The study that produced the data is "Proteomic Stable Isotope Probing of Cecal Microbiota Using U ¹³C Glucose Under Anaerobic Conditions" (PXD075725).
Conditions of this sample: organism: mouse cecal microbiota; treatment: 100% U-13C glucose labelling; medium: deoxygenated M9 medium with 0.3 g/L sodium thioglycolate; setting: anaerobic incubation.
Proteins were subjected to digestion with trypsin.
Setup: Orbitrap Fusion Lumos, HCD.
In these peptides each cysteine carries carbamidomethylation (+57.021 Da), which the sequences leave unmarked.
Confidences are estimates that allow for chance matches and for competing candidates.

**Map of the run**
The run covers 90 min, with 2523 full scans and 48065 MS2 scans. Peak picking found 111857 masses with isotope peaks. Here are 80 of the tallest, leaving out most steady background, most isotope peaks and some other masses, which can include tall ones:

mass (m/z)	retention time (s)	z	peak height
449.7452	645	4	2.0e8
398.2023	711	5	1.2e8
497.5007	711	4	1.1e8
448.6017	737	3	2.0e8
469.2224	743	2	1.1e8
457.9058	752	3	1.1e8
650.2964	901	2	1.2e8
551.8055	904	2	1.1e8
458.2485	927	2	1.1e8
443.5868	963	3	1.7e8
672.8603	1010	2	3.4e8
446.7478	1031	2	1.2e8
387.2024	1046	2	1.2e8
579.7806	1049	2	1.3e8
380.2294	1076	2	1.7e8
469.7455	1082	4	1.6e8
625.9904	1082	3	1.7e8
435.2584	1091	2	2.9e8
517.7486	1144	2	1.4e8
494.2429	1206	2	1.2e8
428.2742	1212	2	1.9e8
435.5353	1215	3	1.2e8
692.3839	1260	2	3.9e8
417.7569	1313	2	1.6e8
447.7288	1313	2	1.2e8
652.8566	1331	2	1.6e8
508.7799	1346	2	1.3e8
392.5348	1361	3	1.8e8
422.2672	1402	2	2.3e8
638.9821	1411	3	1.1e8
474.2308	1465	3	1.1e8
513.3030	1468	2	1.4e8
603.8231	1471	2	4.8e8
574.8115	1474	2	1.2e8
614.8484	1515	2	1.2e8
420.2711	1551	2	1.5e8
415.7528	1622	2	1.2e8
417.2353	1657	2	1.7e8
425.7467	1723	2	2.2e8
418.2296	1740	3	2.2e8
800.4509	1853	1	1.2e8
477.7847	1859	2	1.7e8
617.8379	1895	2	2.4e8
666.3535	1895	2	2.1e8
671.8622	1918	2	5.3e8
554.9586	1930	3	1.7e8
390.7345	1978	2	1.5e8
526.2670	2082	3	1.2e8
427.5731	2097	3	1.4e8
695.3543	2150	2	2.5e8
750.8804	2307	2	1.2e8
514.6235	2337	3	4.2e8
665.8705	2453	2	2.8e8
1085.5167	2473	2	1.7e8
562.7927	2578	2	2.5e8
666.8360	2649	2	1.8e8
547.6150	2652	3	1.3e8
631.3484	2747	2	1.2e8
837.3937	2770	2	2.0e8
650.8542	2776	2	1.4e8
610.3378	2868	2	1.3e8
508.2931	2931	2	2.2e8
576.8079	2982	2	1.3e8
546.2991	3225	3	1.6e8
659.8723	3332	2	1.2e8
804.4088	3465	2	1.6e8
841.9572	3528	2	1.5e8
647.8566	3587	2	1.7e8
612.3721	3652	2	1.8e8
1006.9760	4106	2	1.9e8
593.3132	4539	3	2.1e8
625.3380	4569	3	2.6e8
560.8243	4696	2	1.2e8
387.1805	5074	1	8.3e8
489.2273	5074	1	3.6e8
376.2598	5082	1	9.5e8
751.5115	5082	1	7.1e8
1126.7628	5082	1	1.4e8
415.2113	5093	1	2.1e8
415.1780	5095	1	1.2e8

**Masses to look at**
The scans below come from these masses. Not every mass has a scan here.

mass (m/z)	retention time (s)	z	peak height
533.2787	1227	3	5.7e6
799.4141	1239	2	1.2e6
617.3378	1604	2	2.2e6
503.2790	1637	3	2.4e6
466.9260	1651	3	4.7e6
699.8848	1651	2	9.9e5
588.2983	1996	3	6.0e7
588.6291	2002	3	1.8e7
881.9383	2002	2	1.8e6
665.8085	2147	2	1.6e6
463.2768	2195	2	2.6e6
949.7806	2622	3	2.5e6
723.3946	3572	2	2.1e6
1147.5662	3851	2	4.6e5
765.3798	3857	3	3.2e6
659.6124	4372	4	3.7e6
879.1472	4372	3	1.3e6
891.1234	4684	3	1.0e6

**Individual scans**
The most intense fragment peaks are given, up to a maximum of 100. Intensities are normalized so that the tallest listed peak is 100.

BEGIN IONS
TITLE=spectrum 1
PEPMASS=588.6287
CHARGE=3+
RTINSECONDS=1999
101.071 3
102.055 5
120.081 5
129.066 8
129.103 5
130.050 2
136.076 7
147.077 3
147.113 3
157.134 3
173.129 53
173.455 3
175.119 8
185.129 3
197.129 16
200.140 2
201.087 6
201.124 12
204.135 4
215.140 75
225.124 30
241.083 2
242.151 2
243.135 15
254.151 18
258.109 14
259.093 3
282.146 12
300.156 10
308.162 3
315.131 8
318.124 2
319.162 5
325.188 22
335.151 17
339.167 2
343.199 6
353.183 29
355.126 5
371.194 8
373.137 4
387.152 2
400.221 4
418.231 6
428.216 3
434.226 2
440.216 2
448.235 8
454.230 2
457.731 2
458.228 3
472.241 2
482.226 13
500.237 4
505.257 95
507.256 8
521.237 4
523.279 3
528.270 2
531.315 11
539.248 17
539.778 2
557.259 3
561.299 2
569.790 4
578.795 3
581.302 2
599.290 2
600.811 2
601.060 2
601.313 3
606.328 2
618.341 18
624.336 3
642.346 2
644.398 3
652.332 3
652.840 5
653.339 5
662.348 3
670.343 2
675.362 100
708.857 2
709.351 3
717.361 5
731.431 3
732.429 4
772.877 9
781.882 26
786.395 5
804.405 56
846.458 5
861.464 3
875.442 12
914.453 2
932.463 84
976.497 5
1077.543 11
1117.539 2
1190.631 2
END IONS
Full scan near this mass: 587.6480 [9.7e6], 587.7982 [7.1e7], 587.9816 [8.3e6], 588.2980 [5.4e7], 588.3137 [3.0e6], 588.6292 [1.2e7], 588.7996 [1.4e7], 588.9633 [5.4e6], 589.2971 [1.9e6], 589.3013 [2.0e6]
Best match: TVEENITDEIGKTGEK with an M+1 precursor, probability 90%
Peak identities:
mz,ion
102.055,imm. E
129.103,y1-18
147.113,y1
173.129,a2
201.124,b2
434.226,y4
652.840,y12^2+
653.339,y12^2+ iso1
717.361,y13^2+
732.429,y7
772.877,y14-18^2+
781.882,y14^2+
861.464,y8
976.497,y9
1077.543,y10
1190.631,y11

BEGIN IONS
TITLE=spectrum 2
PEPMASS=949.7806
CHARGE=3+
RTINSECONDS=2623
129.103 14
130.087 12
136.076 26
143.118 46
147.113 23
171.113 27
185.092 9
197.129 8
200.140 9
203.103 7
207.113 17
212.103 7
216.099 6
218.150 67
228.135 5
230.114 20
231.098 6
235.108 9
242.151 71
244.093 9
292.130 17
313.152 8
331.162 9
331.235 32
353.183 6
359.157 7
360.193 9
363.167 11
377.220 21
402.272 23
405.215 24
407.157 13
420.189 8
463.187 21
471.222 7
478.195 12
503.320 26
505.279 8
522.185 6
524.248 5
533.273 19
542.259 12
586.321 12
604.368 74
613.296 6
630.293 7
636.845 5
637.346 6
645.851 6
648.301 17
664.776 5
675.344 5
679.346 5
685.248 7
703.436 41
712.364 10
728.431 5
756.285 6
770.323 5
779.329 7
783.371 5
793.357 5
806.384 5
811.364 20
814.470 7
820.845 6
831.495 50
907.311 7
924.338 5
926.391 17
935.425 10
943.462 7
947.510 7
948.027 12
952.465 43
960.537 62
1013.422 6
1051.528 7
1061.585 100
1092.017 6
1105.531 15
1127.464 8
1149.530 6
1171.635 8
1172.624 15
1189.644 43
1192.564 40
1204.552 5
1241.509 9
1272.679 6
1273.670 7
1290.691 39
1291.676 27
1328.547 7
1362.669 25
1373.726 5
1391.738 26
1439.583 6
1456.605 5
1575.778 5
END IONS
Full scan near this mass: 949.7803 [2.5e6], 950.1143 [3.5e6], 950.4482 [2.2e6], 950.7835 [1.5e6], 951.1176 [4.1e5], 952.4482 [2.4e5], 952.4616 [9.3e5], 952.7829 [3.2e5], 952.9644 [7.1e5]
Best match: no confident match

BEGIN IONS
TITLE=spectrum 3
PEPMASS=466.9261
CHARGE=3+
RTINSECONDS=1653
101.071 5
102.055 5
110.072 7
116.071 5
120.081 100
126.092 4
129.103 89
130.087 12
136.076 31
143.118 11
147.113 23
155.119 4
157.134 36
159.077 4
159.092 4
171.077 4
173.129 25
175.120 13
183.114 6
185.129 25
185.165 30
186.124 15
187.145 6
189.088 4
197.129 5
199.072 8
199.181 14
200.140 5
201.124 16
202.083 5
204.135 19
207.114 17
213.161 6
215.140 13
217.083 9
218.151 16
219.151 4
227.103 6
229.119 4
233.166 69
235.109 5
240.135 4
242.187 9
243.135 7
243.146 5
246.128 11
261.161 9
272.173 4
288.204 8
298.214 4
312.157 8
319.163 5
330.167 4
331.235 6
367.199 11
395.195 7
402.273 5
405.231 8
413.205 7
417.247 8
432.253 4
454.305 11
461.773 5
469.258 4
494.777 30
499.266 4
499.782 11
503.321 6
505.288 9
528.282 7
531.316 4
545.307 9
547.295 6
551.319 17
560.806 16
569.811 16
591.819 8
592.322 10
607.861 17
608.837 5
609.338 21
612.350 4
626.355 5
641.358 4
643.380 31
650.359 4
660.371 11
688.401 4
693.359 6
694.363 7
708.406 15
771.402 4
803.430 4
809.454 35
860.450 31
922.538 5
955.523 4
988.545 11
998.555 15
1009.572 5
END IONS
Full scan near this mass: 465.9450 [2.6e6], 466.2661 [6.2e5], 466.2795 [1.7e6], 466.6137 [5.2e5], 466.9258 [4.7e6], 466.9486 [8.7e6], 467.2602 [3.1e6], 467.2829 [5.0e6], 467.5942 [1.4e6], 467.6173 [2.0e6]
Best match: FIESITVNKYGK, probability 99%
Peak identities:
mz,ion
102.055,imm. E
120.081,imm. F
129.103,y1-18
130.087,y1-17
136.076,imm. Y
147.113,y1
186.124,y2-18
204.135,y2
233.166,a2
261.161,b2
312.157,internal IES-18
330.167,internal IES
367.199,y3
405.231,y7^2+
461.773,y8^2+
505.288,y9^2+
560.806,y10-18^2+
569.811,y10^2+
609.338,y5
626.355,y11^2+
708.406,y6
809.454,y7
922.538,y8
1009.572,y9

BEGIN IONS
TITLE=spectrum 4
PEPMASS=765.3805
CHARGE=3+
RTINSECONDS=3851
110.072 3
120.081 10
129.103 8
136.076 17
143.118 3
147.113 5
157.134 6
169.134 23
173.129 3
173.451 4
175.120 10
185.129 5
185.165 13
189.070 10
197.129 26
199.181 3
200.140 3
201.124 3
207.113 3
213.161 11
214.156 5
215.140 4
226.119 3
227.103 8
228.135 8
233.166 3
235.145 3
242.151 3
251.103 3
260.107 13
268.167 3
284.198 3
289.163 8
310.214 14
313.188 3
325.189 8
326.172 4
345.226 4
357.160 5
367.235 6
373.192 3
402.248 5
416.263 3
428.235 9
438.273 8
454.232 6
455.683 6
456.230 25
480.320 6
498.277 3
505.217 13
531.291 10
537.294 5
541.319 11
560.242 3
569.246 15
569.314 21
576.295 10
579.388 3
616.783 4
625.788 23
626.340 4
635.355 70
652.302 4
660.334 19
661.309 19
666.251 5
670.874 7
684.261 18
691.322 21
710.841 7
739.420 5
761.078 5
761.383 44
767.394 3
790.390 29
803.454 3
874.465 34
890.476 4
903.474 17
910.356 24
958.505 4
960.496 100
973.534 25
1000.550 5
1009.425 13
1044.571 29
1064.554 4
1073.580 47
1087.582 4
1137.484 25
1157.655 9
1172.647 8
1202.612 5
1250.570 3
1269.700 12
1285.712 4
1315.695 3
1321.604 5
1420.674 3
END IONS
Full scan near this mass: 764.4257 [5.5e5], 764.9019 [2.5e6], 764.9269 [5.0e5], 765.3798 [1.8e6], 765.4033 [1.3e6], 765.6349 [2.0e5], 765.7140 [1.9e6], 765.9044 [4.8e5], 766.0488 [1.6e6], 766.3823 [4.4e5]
Best match: HEGDTGSPEVQIAVLTEEINR, probability 99%
Peak identities:
mz,ion
110.072,imm. H
175.120,y1
284.198,internal IAV
289.163,y2
313.188,internal QIA
326.172,internal PEV
402.248,y3
454.232,internal PEVQ
455.683,b9^2+
505.217,b10^2+
531.291,y4
560.242,b11-18^2+
569.246,b11^2+
616.783,b12-18^2+
625.788,b12^2+
652.302,b13-18^2+
660.334,y5
661.309,b13^2+
666.251,b7-18
684.261,b7
710.841,b14^2+
761.383,y6
874.465,y7
910.356,b9
973.534,y8
1009.425,b10
1044.571,y9
1137.484,b11
1157.655,y10
1250.570,b12
1285.712,y11
1321.604,b13
1420.674,b14

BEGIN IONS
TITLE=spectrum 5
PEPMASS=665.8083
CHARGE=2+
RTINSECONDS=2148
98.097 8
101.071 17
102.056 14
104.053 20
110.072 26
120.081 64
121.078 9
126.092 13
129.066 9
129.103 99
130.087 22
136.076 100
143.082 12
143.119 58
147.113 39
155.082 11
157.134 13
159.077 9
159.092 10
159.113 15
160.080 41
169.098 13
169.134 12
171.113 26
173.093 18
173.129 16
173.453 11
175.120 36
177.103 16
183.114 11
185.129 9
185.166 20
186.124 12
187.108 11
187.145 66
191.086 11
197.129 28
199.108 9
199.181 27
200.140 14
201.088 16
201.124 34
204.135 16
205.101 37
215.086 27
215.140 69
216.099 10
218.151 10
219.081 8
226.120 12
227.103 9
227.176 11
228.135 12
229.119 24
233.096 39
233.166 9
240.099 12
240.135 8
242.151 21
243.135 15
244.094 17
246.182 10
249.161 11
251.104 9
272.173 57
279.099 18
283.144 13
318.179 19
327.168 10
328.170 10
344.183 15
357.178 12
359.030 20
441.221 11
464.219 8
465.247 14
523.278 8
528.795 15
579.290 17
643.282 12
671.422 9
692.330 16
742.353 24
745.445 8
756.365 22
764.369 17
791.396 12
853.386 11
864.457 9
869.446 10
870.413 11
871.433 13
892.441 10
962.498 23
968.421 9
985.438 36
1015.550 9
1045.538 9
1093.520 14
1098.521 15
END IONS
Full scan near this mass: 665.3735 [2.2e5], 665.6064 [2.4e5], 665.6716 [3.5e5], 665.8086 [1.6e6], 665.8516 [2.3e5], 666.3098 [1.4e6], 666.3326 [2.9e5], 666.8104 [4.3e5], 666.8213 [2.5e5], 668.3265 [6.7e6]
Best match: MTIDQYNFNGK, probability 99%
Peak identities:
mz,ion
101.071,imm. Q
104.053,imm. M
120.081,imm. F
129.103,y1-18
130.087,y1-17
136.076,imm. Y
147.113,y1
186.124,y2-18
187.108,y2-17
204.135,y2
205.101,a2
215.086,b2-18
233.096,b2
318.179,y3
328.170,b3-18
357.178,internal IDQ
465.247,y4
579.290,y5
742.353,y6
853.386,y7-17
870.413,y7
968.421,y8-17
985.438,y8
1098.521,y9

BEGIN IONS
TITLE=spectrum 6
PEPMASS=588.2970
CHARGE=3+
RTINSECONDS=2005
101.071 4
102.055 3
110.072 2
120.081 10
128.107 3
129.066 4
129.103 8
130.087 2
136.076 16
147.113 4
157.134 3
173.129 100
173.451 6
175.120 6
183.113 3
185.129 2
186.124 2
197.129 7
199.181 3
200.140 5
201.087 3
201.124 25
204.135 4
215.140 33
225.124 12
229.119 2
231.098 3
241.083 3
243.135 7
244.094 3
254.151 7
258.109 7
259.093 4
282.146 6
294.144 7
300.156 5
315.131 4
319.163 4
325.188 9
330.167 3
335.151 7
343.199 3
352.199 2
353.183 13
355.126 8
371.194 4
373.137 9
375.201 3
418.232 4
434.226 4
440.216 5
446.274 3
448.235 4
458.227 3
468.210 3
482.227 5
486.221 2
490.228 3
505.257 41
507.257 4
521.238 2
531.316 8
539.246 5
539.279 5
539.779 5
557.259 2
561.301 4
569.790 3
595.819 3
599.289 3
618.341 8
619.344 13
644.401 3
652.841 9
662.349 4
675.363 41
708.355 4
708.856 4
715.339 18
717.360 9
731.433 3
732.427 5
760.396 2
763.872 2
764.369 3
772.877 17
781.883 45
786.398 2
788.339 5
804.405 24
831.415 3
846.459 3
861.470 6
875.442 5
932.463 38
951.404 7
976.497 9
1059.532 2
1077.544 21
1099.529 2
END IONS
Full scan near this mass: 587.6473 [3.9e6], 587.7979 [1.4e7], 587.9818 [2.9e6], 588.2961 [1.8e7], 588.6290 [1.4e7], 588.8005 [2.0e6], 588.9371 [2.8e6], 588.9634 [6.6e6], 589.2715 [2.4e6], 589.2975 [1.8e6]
Best match: TVEENITDEIGKTGEK, probability 98%
Peak identities:
mz,ion
102.055,imm. E
129.103,y1-18
130.087,y1-17
147.113,y1
173.129,a2
183.113,b2-18
201.124,b2
330.167,b3
355.126,internal EEN-18
373.137,internal EEN
434.226,y4
458.227,internal ENIT
486.221,internal EENI
539.279,y10^2+
539.779,y10^2+ iso1
595.819,y11^2+
619.344,y6
652.841,y12^2+
708.355,y13-18^2+
708.856,y13-17^2+
717.360,y13^2+
732.427,y7
772.877,y14-18^2+
781.883,y14^2+
831.415,y15^2+
861.470,y8
976.497,y9
1059.532,y10-18
1077.544,y10
Likely interfering peptide: ELGAEGIGLCR (2+, m/z 587.80): y1 175.120, b2 243.135, b3 300.156, y2 335.151, b4 371.194, y3 448.235, y4 505.257, b6 557.259, y5 618.341, y6 675.363, y7 804.405, y8 875.442, y9 932.463

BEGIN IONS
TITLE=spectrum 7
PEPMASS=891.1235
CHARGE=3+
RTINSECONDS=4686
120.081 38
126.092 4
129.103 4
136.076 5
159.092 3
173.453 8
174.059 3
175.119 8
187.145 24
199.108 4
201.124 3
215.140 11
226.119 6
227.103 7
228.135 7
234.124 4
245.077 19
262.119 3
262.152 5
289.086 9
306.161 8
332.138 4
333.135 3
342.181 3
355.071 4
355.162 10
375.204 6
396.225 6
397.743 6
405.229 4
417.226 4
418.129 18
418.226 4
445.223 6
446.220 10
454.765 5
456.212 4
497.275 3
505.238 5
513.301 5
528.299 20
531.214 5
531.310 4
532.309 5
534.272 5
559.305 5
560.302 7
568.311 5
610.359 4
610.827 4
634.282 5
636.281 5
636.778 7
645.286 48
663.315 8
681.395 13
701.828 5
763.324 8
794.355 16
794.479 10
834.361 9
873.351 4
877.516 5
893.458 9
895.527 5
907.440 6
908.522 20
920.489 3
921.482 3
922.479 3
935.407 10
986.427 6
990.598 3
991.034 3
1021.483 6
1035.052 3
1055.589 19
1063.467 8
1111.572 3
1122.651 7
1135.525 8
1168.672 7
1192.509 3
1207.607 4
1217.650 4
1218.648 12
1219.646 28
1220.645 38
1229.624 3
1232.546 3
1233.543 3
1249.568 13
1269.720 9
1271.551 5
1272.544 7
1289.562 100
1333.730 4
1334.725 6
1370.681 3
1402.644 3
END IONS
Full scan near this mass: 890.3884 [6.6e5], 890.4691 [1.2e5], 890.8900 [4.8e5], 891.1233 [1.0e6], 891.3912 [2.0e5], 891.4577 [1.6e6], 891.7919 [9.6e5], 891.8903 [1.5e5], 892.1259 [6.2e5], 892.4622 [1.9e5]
Best match: none found

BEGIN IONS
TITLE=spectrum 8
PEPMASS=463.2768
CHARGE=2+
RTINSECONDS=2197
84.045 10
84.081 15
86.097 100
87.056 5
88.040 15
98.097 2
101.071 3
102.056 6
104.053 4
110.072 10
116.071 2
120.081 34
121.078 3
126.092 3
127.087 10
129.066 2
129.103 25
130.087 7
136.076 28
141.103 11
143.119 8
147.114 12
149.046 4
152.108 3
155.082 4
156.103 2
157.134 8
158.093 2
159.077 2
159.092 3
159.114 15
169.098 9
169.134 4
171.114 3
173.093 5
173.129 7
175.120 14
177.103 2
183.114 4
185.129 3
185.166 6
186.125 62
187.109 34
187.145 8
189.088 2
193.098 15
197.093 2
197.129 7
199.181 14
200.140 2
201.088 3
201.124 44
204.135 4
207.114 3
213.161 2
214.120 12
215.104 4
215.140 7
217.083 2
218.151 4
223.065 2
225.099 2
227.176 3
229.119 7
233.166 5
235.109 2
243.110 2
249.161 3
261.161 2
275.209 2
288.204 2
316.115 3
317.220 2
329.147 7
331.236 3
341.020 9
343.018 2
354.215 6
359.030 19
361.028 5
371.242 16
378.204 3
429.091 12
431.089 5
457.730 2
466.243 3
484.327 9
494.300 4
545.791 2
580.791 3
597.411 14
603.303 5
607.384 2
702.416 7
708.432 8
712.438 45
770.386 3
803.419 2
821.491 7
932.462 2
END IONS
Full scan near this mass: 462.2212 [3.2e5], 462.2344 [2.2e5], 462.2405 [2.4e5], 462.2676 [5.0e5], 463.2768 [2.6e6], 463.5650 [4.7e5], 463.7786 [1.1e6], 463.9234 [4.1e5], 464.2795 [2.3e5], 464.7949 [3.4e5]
Best match: NVDLLPVR, probability 75%
Peak identities:
mz,ion
86.097,imm. L/I
87.056,a1
88.040,imm. D
158.093,y1-17
175.120,y1
186.125,a2
197.093,b2-17
214.120,b2
329.147,b3
354.215,y3-17
371.242,y3
484.327,y4
597.411,y5
712.438,y6

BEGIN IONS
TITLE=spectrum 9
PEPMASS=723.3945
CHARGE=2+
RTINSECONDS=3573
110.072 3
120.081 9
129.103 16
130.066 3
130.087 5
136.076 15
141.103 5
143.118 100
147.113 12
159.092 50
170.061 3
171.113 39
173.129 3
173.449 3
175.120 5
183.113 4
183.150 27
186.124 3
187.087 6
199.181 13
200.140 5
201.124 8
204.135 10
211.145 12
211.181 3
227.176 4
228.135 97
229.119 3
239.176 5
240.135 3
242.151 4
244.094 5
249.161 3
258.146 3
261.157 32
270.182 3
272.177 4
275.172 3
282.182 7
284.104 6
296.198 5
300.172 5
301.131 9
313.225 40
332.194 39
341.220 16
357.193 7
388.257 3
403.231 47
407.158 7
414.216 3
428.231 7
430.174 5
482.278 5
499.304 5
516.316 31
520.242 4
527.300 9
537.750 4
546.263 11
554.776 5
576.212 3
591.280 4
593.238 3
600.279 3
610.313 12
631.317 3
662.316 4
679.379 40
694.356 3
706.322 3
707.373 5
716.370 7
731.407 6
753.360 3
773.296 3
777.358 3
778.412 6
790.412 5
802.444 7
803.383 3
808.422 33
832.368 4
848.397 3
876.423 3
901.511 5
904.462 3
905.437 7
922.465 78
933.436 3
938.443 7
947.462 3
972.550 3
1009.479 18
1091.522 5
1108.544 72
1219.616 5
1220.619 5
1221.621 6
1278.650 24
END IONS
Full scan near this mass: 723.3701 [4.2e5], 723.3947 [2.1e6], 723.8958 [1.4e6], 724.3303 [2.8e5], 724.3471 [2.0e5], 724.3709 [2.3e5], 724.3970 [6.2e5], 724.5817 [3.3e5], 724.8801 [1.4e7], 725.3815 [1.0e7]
Best match: LLPIACAGFDIQK, probability 90%
Peak identities:
mz,ion
120.081,imm. F
129.103,y1-18
130.087,y1-17
147.113,y1
199.181,a2
227.176,b2
258.146,y2-17
275.172,y2
388.257,y3
610.313,y11^2+
707.373,y6
778.412,y7
938.443,y8
1009.479,y9
1219.616,y11
1220.619,y11 iso1
1221.621,y11 iso2

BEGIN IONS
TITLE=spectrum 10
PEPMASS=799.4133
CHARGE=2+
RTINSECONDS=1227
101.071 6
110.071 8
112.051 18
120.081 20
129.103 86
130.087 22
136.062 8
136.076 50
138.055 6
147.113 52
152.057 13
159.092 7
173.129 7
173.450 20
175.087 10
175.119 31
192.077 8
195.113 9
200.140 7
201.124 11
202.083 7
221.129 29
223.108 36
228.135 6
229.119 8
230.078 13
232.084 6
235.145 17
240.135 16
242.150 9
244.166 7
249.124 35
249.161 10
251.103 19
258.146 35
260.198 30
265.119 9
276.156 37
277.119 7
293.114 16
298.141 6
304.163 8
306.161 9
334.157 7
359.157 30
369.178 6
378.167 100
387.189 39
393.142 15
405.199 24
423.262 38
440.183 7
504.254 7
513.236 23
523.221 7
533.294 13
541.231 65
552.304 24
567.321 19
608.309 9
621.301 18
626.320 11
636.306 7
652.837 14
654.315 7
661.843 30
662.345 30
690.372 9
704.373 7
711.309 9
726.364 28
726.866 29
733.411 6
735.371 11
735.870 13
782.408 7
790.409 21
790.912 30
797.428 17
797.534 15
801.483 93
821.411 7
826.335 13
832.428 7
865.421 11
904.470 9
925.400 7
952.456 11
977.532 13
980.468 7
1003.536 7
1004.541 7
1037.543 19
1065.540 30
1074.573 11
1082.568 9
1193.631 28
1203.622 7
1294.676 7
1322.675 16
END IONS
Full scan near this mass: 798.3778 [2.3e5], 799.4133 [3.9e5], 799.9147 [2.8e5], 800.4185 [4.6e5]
Best match: SYVDRPFSIKEEK, probability 99%
Peak identities:
mz,ion
120.081,imm. F
129.103,y1-18
130.087,y1-17
136.076,imm. Y
147.113,y1
223.108,a2
251.103,b2
258.146,y2-18
276.156,y2
378.167,internal YVD
387.189,y3-18
405.199,y3
533.294,y4
567.321,y9^2+
621.301,b5
652.837,b11-18^2+
661.843,b11^2+
662.345,b11^2+ iso1
726.364,b12^2+
726.866,b12^2+ iso1
733.411,y6
790.409,parent-18^2+
790.912,parent-18^2+ iso1
865.421,b7
952.456,b8
977.532,y8
1037.543,a9
1065.540,b9
1193.631,b10
1294.676,a11
1322.675,b11

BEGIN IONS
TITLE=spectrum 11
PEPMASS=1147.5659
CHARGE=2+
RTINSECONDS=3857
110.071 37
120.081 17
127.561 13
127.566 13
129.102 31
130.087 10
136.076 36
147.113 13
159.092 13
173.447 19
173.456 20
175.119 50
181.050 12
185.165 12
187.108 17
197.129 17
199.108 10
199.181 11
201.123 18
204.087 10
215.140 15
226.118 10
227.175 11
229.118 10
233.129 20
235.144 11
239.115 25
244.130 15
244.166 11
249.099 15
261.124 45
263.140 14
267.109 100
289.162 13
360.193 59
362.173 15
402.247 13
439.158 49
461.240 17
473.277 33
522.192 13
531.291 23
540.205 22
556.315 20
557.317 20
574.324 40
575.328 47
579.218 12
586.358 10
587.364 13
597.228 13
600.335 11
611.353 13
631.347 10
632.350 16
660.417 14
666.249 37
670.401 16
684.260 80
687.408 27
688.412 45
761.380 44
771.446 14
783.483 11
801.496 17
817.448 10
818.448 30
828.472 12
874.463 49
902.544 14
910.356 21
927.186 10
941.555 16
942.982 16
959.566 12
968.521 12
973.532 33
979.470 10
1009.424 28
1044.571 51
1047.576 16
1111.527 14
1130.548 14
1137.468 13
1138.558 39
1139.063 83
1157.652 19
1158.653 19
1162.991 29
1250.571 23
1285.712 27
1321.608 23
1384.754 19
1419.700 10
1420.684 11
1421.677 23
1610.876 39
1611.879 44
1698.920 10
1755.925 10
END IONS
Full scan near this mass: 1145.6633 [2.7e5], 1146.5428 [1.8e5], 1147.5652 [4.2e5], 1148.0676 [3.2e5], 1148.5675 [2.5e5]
The same neutral mass as scan 4, in a different charge state and at about the same time. Recurring here: that scan's y3, y4, y6, y7, y8, y9, y10 and y11.
Best match: HEGDTGSPEVQIAVLTEEINR, probability 99%
Peak identities:
mz,ion
110.071,imm. H
175.119,y1
197.129,internal LT-18
201.123,internal EV-28
215.140,internal LT
229.118,internal EV
239.115,a2
249.099,b2-18
267.109,b2
289.162,y2
402.247,y3
439.158,b4
522.192,b5-18
531.291,y4
540.205,b5
579.218,b6-18
597.228,b6
666.249,b7-18
684.260,b7
761.380,y6
874.463,y7
910.356,b9
973.532,y8
1009.424,b10
1044.571,y9
1138.558,parent-18^2+
1139.063,parent-17^2+
1157.652,y10
1158.653,y10 iso1
1250.571,b12
1285.712,y11
1321.608,b13
1420.684,b14
1610.876,y14
1611.879,y14 iso1

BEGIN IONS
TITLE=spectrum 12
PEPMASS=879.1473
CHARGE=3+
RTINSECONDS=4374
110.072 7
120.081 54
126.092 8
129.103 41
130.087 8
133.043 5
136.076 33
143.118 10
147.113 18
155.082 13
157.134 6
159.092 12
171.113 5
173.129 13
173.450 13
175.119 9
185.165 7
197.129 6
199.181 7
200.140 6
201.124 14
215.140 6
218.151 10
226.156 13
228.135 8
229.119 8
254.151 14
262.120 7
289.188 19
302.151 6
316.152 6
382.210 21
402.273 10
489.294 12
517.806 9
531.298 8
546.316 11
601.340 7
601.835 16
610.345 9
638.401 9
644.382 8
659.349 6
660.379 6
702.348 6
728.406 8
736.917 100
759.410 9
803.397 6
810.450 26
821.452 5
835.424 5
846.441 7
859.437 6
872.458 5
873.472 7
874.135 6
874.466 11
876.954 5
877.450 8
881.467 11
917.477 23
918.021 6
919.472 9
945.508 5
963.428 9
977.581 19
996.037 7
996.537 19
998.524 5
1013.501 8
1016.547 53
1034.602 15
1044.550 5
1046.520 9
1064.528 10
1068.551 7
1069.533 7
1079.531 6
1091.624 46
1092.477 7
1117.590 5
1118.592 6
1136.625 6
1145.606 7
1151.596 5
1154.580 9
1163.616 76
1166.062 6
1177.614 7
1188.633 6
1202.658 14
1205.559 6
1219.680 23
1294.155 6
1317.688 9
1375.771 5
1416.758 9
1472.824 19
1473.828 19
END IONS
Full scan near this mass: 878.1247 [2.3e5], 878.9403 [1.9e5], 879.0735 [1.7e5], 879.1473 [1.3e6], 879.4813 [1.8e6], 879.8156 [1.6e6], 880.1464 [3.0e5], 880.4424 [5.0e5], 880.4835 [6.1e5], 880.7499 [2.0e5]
Best match: KMSALLDSAVFPGVQGGPLEHVIAAK, probability 99%
Peak identities:
mz,ion
110.072,imm. H
120.081,imm. F
129.103,y1-18
130.087,y1-17
143.118,internal AV-28
147.113,y1
155.082,internal PG
171.113,internal AV
200.140,y2-18
201.124,y2-17
218.151,y2
228.135,internal VQ
229.119,internal LD
254.151,internal PGV
289.188,y3
302.151,internal FPG
316.152,internal LDS
382.210,internal PGVQ
402.273,y4
489.294,y9^2+
517.806,y10^2+
531.298,b5
546.316,y11^2+
601.340,y12-18^2+
601.835,y12-17^2+
610.345,y12^2+
638.401,y6
644.382,b6
659.349,b13^2+
728.406,y15-17^2+
736.917,y15^2+
759.410,b7
810.450,y16^2+
846.441,b8
873.472,parent-17^3+
917.477,b9
977.581,y9
996.537,y20^2+
1016.547,b10
1034.602,y10
1091.624,y11
1117.590,b22^2+
1136.625,y23-17^2+
1145.606,b11-18
1163.616,b11
1202.658,y12-17
1219.680,y12
1317.688,b13
1375.771,y14
1416.758,b14
1472.824,y15
1473.828,y15 iso1

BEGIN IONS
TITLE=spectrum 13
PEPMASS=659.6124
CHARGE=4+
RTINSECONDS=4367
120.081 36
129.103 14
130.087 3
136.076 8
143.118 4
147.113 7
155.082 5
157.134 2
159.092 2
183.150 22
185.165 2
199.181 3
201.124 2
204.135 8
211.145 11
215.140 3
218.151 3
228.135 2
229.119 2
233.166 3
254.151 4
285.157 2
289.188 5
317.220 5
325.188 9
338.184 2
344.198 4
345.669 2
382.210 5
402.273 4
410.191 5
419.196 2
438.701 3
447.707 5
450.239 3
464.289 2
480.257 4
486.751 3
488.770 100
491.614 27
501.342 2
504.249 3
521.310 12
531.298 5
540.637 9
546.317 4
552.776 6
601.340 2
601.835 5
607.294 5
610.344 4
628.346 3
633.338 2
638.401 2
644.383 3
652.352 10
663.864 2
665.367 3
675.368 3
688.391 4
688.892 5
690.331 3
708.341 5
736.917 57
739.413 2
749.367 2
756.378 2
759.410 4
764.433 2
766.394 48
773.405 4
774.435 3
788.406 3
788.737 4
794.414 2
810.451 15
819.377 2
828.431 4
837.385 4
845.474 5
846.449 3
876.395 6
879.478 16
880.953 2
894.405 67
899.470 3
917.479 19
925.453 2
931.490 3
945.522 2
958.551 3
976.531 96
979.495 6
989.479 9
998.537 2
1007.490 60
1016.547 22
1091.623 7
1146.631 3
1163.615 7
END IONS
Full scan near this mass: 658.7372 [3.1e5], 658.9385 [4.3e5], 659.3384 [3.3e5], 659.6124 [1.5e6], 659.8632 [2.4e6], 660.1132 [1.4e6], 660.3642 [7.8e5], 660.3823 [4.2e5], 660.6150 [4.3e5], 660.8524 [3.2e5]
The same neutral mass as scan 12, at another charge and at about the same time. Recurring here: scan 12's y3, y4, y6, y11, y11^2+, y12^2+, y15^2+ and y16^2+.
Best match: KMSALLDSAVFPGVQGGPLEHVIAAK, probability 99%
Peak identities:
mz,ion
120.081,imm. F
129.103,y1-18
130.087,y1-17
147.113,y1
201.124,y2-17
218.151,y2
254.151,internal PGV
285.157,internal GVQ
289.188,y3
325.188,internal GGPL
344.198,internal VFP
382.210,internal PGVQ
402.273,y4
450.239,b9-18^2+
491.614,y15^3+
501.342,y5
531.298,b5
540.637,y16^3+
546.317,y11^2+
601.340,y12-18^2+
601.835,y12-17^2+
610.344,y12^2+
638.401,y6
644.383,b6
688.391,y14^2+
688.892,y14^2+ iso1
736.917,y15^2+
759.410,b7
810.451,y16^2+
828.431,b8-18
846.449,b8
899.470,b9-18
917.479,b9
998.537,b10-18
1016.547,b10
1091.623,y11
1163.615,b11

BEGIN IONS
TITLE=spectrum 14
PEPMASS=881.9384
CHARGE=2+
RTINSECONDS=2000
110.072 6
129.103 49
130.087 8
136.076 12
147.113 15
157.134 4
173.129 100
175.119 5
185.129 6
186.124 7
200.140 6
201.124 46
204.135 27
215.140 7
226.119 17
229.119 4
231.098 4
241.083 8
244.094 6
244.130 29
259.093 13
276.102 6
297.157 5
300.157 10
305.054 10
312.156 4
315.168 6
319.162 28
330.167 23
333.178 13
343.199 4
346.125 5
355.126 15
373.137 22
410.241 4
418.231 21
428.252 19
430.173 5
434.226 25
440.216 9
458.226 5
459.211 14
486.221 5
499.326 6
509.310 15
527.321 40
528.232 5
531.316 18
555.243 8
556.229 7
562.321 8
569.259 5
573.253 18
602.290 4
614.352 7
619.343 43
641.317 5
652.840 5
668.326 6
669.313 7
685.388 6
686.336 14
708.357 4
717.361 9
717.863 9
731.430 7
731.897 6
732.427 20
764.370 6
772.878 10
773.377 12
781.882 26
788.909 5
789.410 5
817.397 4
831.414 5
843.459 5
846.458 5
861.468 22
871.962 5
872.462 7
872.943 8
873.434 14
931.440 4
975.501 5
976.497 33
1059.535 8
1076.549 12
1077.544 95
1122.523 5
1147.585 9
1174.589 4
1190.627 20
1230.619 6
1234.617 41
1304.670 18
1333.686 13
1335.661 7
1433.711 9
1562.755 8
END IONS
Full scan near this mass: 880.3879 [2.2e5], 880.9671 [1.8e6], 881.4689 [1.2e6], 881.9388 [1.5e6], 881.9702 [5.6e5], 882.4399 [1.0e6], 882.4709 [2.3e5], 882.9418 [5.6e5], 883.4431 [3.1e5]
The same neutral mass as scan 6, in a different charge state and at about the same time. Recurring here: scan 6's y7, y8, y9, y10, y12^2+, y13^2+, y14^2+ and y15^2+.
Best match: TVEENITDEIGKTGEK, probability 95%
Peak identities:
mz,ion
129.103,y1-18
130.087,y1-17
147.113,y1
173.129,a2
186.124,internal GK
201.124,b2
215.140,internal IT
229.119,internal VE
231.098,internal EE-28
241.083,internal EE-18
244.094,internal EN
259.093,internal EE
312.156,b3-18
315.168,y3-18
330.167,b3
333.178,y3
346.125,internal TDE
355.126,internal EEN-18
373.137,internal EEN
434.226,y4
458.226,internal ENIT
459.211,b4
486.221,internal EENI
555.243,b5-18
556.229,b5-17
562.321,y5
573.253,b5
619.343,y6
652.840,y12^2+
668.326,b6-18
669.313,b6-17
686.336,b6
708.357,y13-18^2+
717.361,y13^2+
717.863,y13^2+ iso1
732.427,y7
772.878,y14-18^2+
773.377,y14-17^2+
781.882,y14^2+
831.414,y15^2+
843.459,y8-18
861.468,y8
872.943,parent-18^2+
873.434,parent-17^2+
976.497,y9
1059.535,y10-18
1077.544,y10
1190.627,y11
1304.670,y12
1433.711,y13
1562.755,y14
Likely interfering peptide: LADKVSATEDSIIVDGK (2+, m/z 880.97): b2 185.129, y2 204.135, b3 300.157, y3 319.162, y4 418.231, b4 428.252, b5 527.321, y5 531.316, b6 614.352, b7 685.388, y7 731.430, y8 846.458, y9 975.501, y10 1076.549, y11 1147.585, b12 1230.619, y12 1234.617, y13 1333.686

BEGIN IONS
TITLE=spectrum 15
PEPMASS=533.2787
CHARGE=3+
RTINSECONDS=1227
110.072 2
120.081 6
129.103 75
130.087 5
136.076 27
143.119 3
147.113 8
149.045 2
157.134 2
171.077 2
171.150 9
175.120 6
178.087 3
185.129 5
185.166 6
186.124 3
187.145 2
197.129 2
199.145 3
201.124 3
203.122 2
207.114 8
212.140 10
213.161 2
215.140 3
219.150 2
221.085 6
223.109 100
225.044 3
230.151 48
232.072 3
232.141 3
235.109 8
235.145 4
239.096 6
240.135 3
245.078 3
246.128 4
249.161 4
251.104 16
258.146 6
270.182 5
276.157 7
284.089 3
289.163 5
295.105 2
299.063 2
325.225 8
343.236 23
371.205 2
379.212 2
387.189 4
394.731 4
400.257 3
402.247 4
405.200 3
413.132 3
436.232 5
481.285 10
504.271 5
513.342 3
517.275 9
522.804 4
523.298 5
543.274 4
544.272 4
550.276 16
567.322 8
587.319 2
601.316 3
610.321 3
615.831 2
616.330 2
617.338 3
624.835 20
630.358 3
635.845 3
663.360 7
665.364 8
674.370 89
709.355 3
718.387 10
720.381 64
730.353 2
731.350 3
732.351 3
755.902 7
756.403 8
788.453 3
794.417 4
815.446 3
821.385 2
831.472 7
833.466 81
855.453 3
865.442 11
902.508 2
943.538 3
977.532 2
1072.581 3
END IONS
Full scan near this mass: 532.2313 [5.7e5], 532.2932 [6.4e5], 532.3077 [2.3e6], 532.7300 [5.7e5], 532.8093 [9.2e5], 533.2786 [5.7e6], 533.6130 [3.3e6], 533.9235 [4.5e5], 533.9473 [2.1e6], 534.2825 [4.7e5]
Same neutral mass as scan 10, at another charge and at about the same time. Recurring here: that scan's b2, y1, y2, y3, y8 and y9^2+.
Best match: SYVDRPFSIKEEK, probability 99%
Peak identities:
mz,ion
120.081,imm. F
129.103,y1-18
130.087,y1-17
136.076,imm. Y
147.113,y1
223.109,a2
251.104,b2
258.146,y2-18
276.157,y2
371.205,internal VDR
387.189,y3-18
405.200,y3
504.271,y12^3+
567.322,y9^2+
615.831,y10-18^2+
616.330,y10-18^2+ iso1
624.835,y10^2+
665.364,y11-18^2+
674.370,y11^2+
755.902,y12^2+
756.403,y12^2+ iso1
977.532,y8
Likely interfering peptide: TKIGINGFGR (2+, m/z 531.81): y1 175.120, b2 230.151, y2 232.141, b3 343.236, y3 379.212, b4 400.257, y4 436.232, b5 513.342, y5 550.276, y6 663.360, y7 720.381, b8 831.472, y8 833.466

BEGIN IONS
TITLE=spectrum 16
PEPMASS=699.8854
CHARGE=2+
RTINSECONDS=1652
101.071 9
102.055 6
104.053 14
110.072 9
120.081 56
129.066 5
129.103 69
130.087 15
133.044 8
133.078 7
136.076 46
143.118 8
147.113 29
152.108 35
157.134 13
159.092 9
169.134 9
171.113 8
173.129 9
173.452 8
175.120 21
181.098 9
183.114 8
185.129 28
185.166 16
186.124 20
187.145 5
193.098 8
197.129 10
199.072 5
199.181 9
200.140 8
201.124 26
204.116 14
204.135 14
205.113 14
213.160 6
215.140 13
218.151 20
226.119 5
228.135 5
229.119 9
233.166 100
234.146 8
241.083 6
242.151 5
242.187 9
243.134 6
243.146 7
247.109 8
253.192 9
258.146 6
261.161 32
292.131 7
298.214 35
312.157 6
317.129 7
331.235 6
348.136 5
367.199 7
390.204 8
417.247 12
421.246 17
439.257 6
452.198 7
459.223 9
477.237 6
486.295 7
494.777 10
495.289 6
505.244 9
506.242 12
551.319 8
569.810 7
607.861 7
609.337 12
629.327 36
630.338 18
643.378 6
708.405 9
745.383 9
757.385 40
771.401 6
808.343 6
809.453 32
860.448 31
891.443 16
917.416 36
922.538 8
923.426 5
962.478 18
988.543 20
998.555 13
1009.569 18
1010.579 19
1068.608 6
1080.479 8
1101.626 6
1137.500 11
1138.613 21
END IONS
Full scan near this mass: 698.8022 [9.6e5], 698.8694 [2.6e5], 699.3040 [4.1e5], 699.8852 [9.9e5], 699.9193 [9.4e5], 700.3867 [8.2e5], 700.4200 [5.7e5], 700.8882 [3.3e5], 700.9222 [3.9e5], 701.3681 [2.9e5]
Same neutral mass as scan 3, in a different charge state and at about the same time. Recurring here: that scan's y2, y3, y5, y6, y7, y8, y9 and y10^2+.
Best match: FIESITVNKYGK, probability 99%
Peak identities:
mz,ion
102.055,imm. E
120.081,imm. F
129.103,y1-18
130.087,y1-17
136.076,imm. Y
147.113,y1
186.124,y2-18
204.135,y2
233.166,a2
243.146,b2-18
261.161,b2
367.199,y3
390.204,b3
459.223,b4-18
477.237,b4
495.289,y4
569.810,y10^2+
609.337,y5
708.405,y6
809.453,y7
922.538,y8
1009.569,y9
1010.579,y9 iso1
1138.613,y10

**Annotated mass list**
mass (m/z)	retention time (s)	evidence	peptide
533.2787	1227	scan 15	SYVDRPFSIKEEK
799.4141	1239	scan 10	SYVDRPFSIKEEK
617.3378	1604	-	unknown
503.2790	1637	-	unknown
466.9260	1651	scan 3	FIESITVNKYGK
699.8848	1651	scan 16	FIESITVNKYGK
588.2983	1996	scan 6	TVEENITDEIGKTGEK
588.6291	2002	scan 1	TVEENITDEIGKTGEK with an M+1 precursor
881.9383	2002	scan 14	TVEENITDEIGKTGEK
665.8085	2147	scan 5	MTIDQYNFNGK
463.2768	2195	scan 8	NVDLLPVR (uncertain)
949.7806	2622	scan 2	unknown
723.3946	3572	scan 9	LLPIACAGFDIQK
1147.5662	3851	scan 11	HEGDTGSPEVQIAVLTEEINR
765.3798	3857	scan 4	HEGDTGSPEVQIAVLTEEINR
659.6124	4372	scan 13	KMSALLDSAVFPGVQGGPLEHVIAAK
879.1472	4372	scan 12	KMSALLDSAVFPGVQGGPLEHVIAAK
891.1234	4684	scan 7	unknown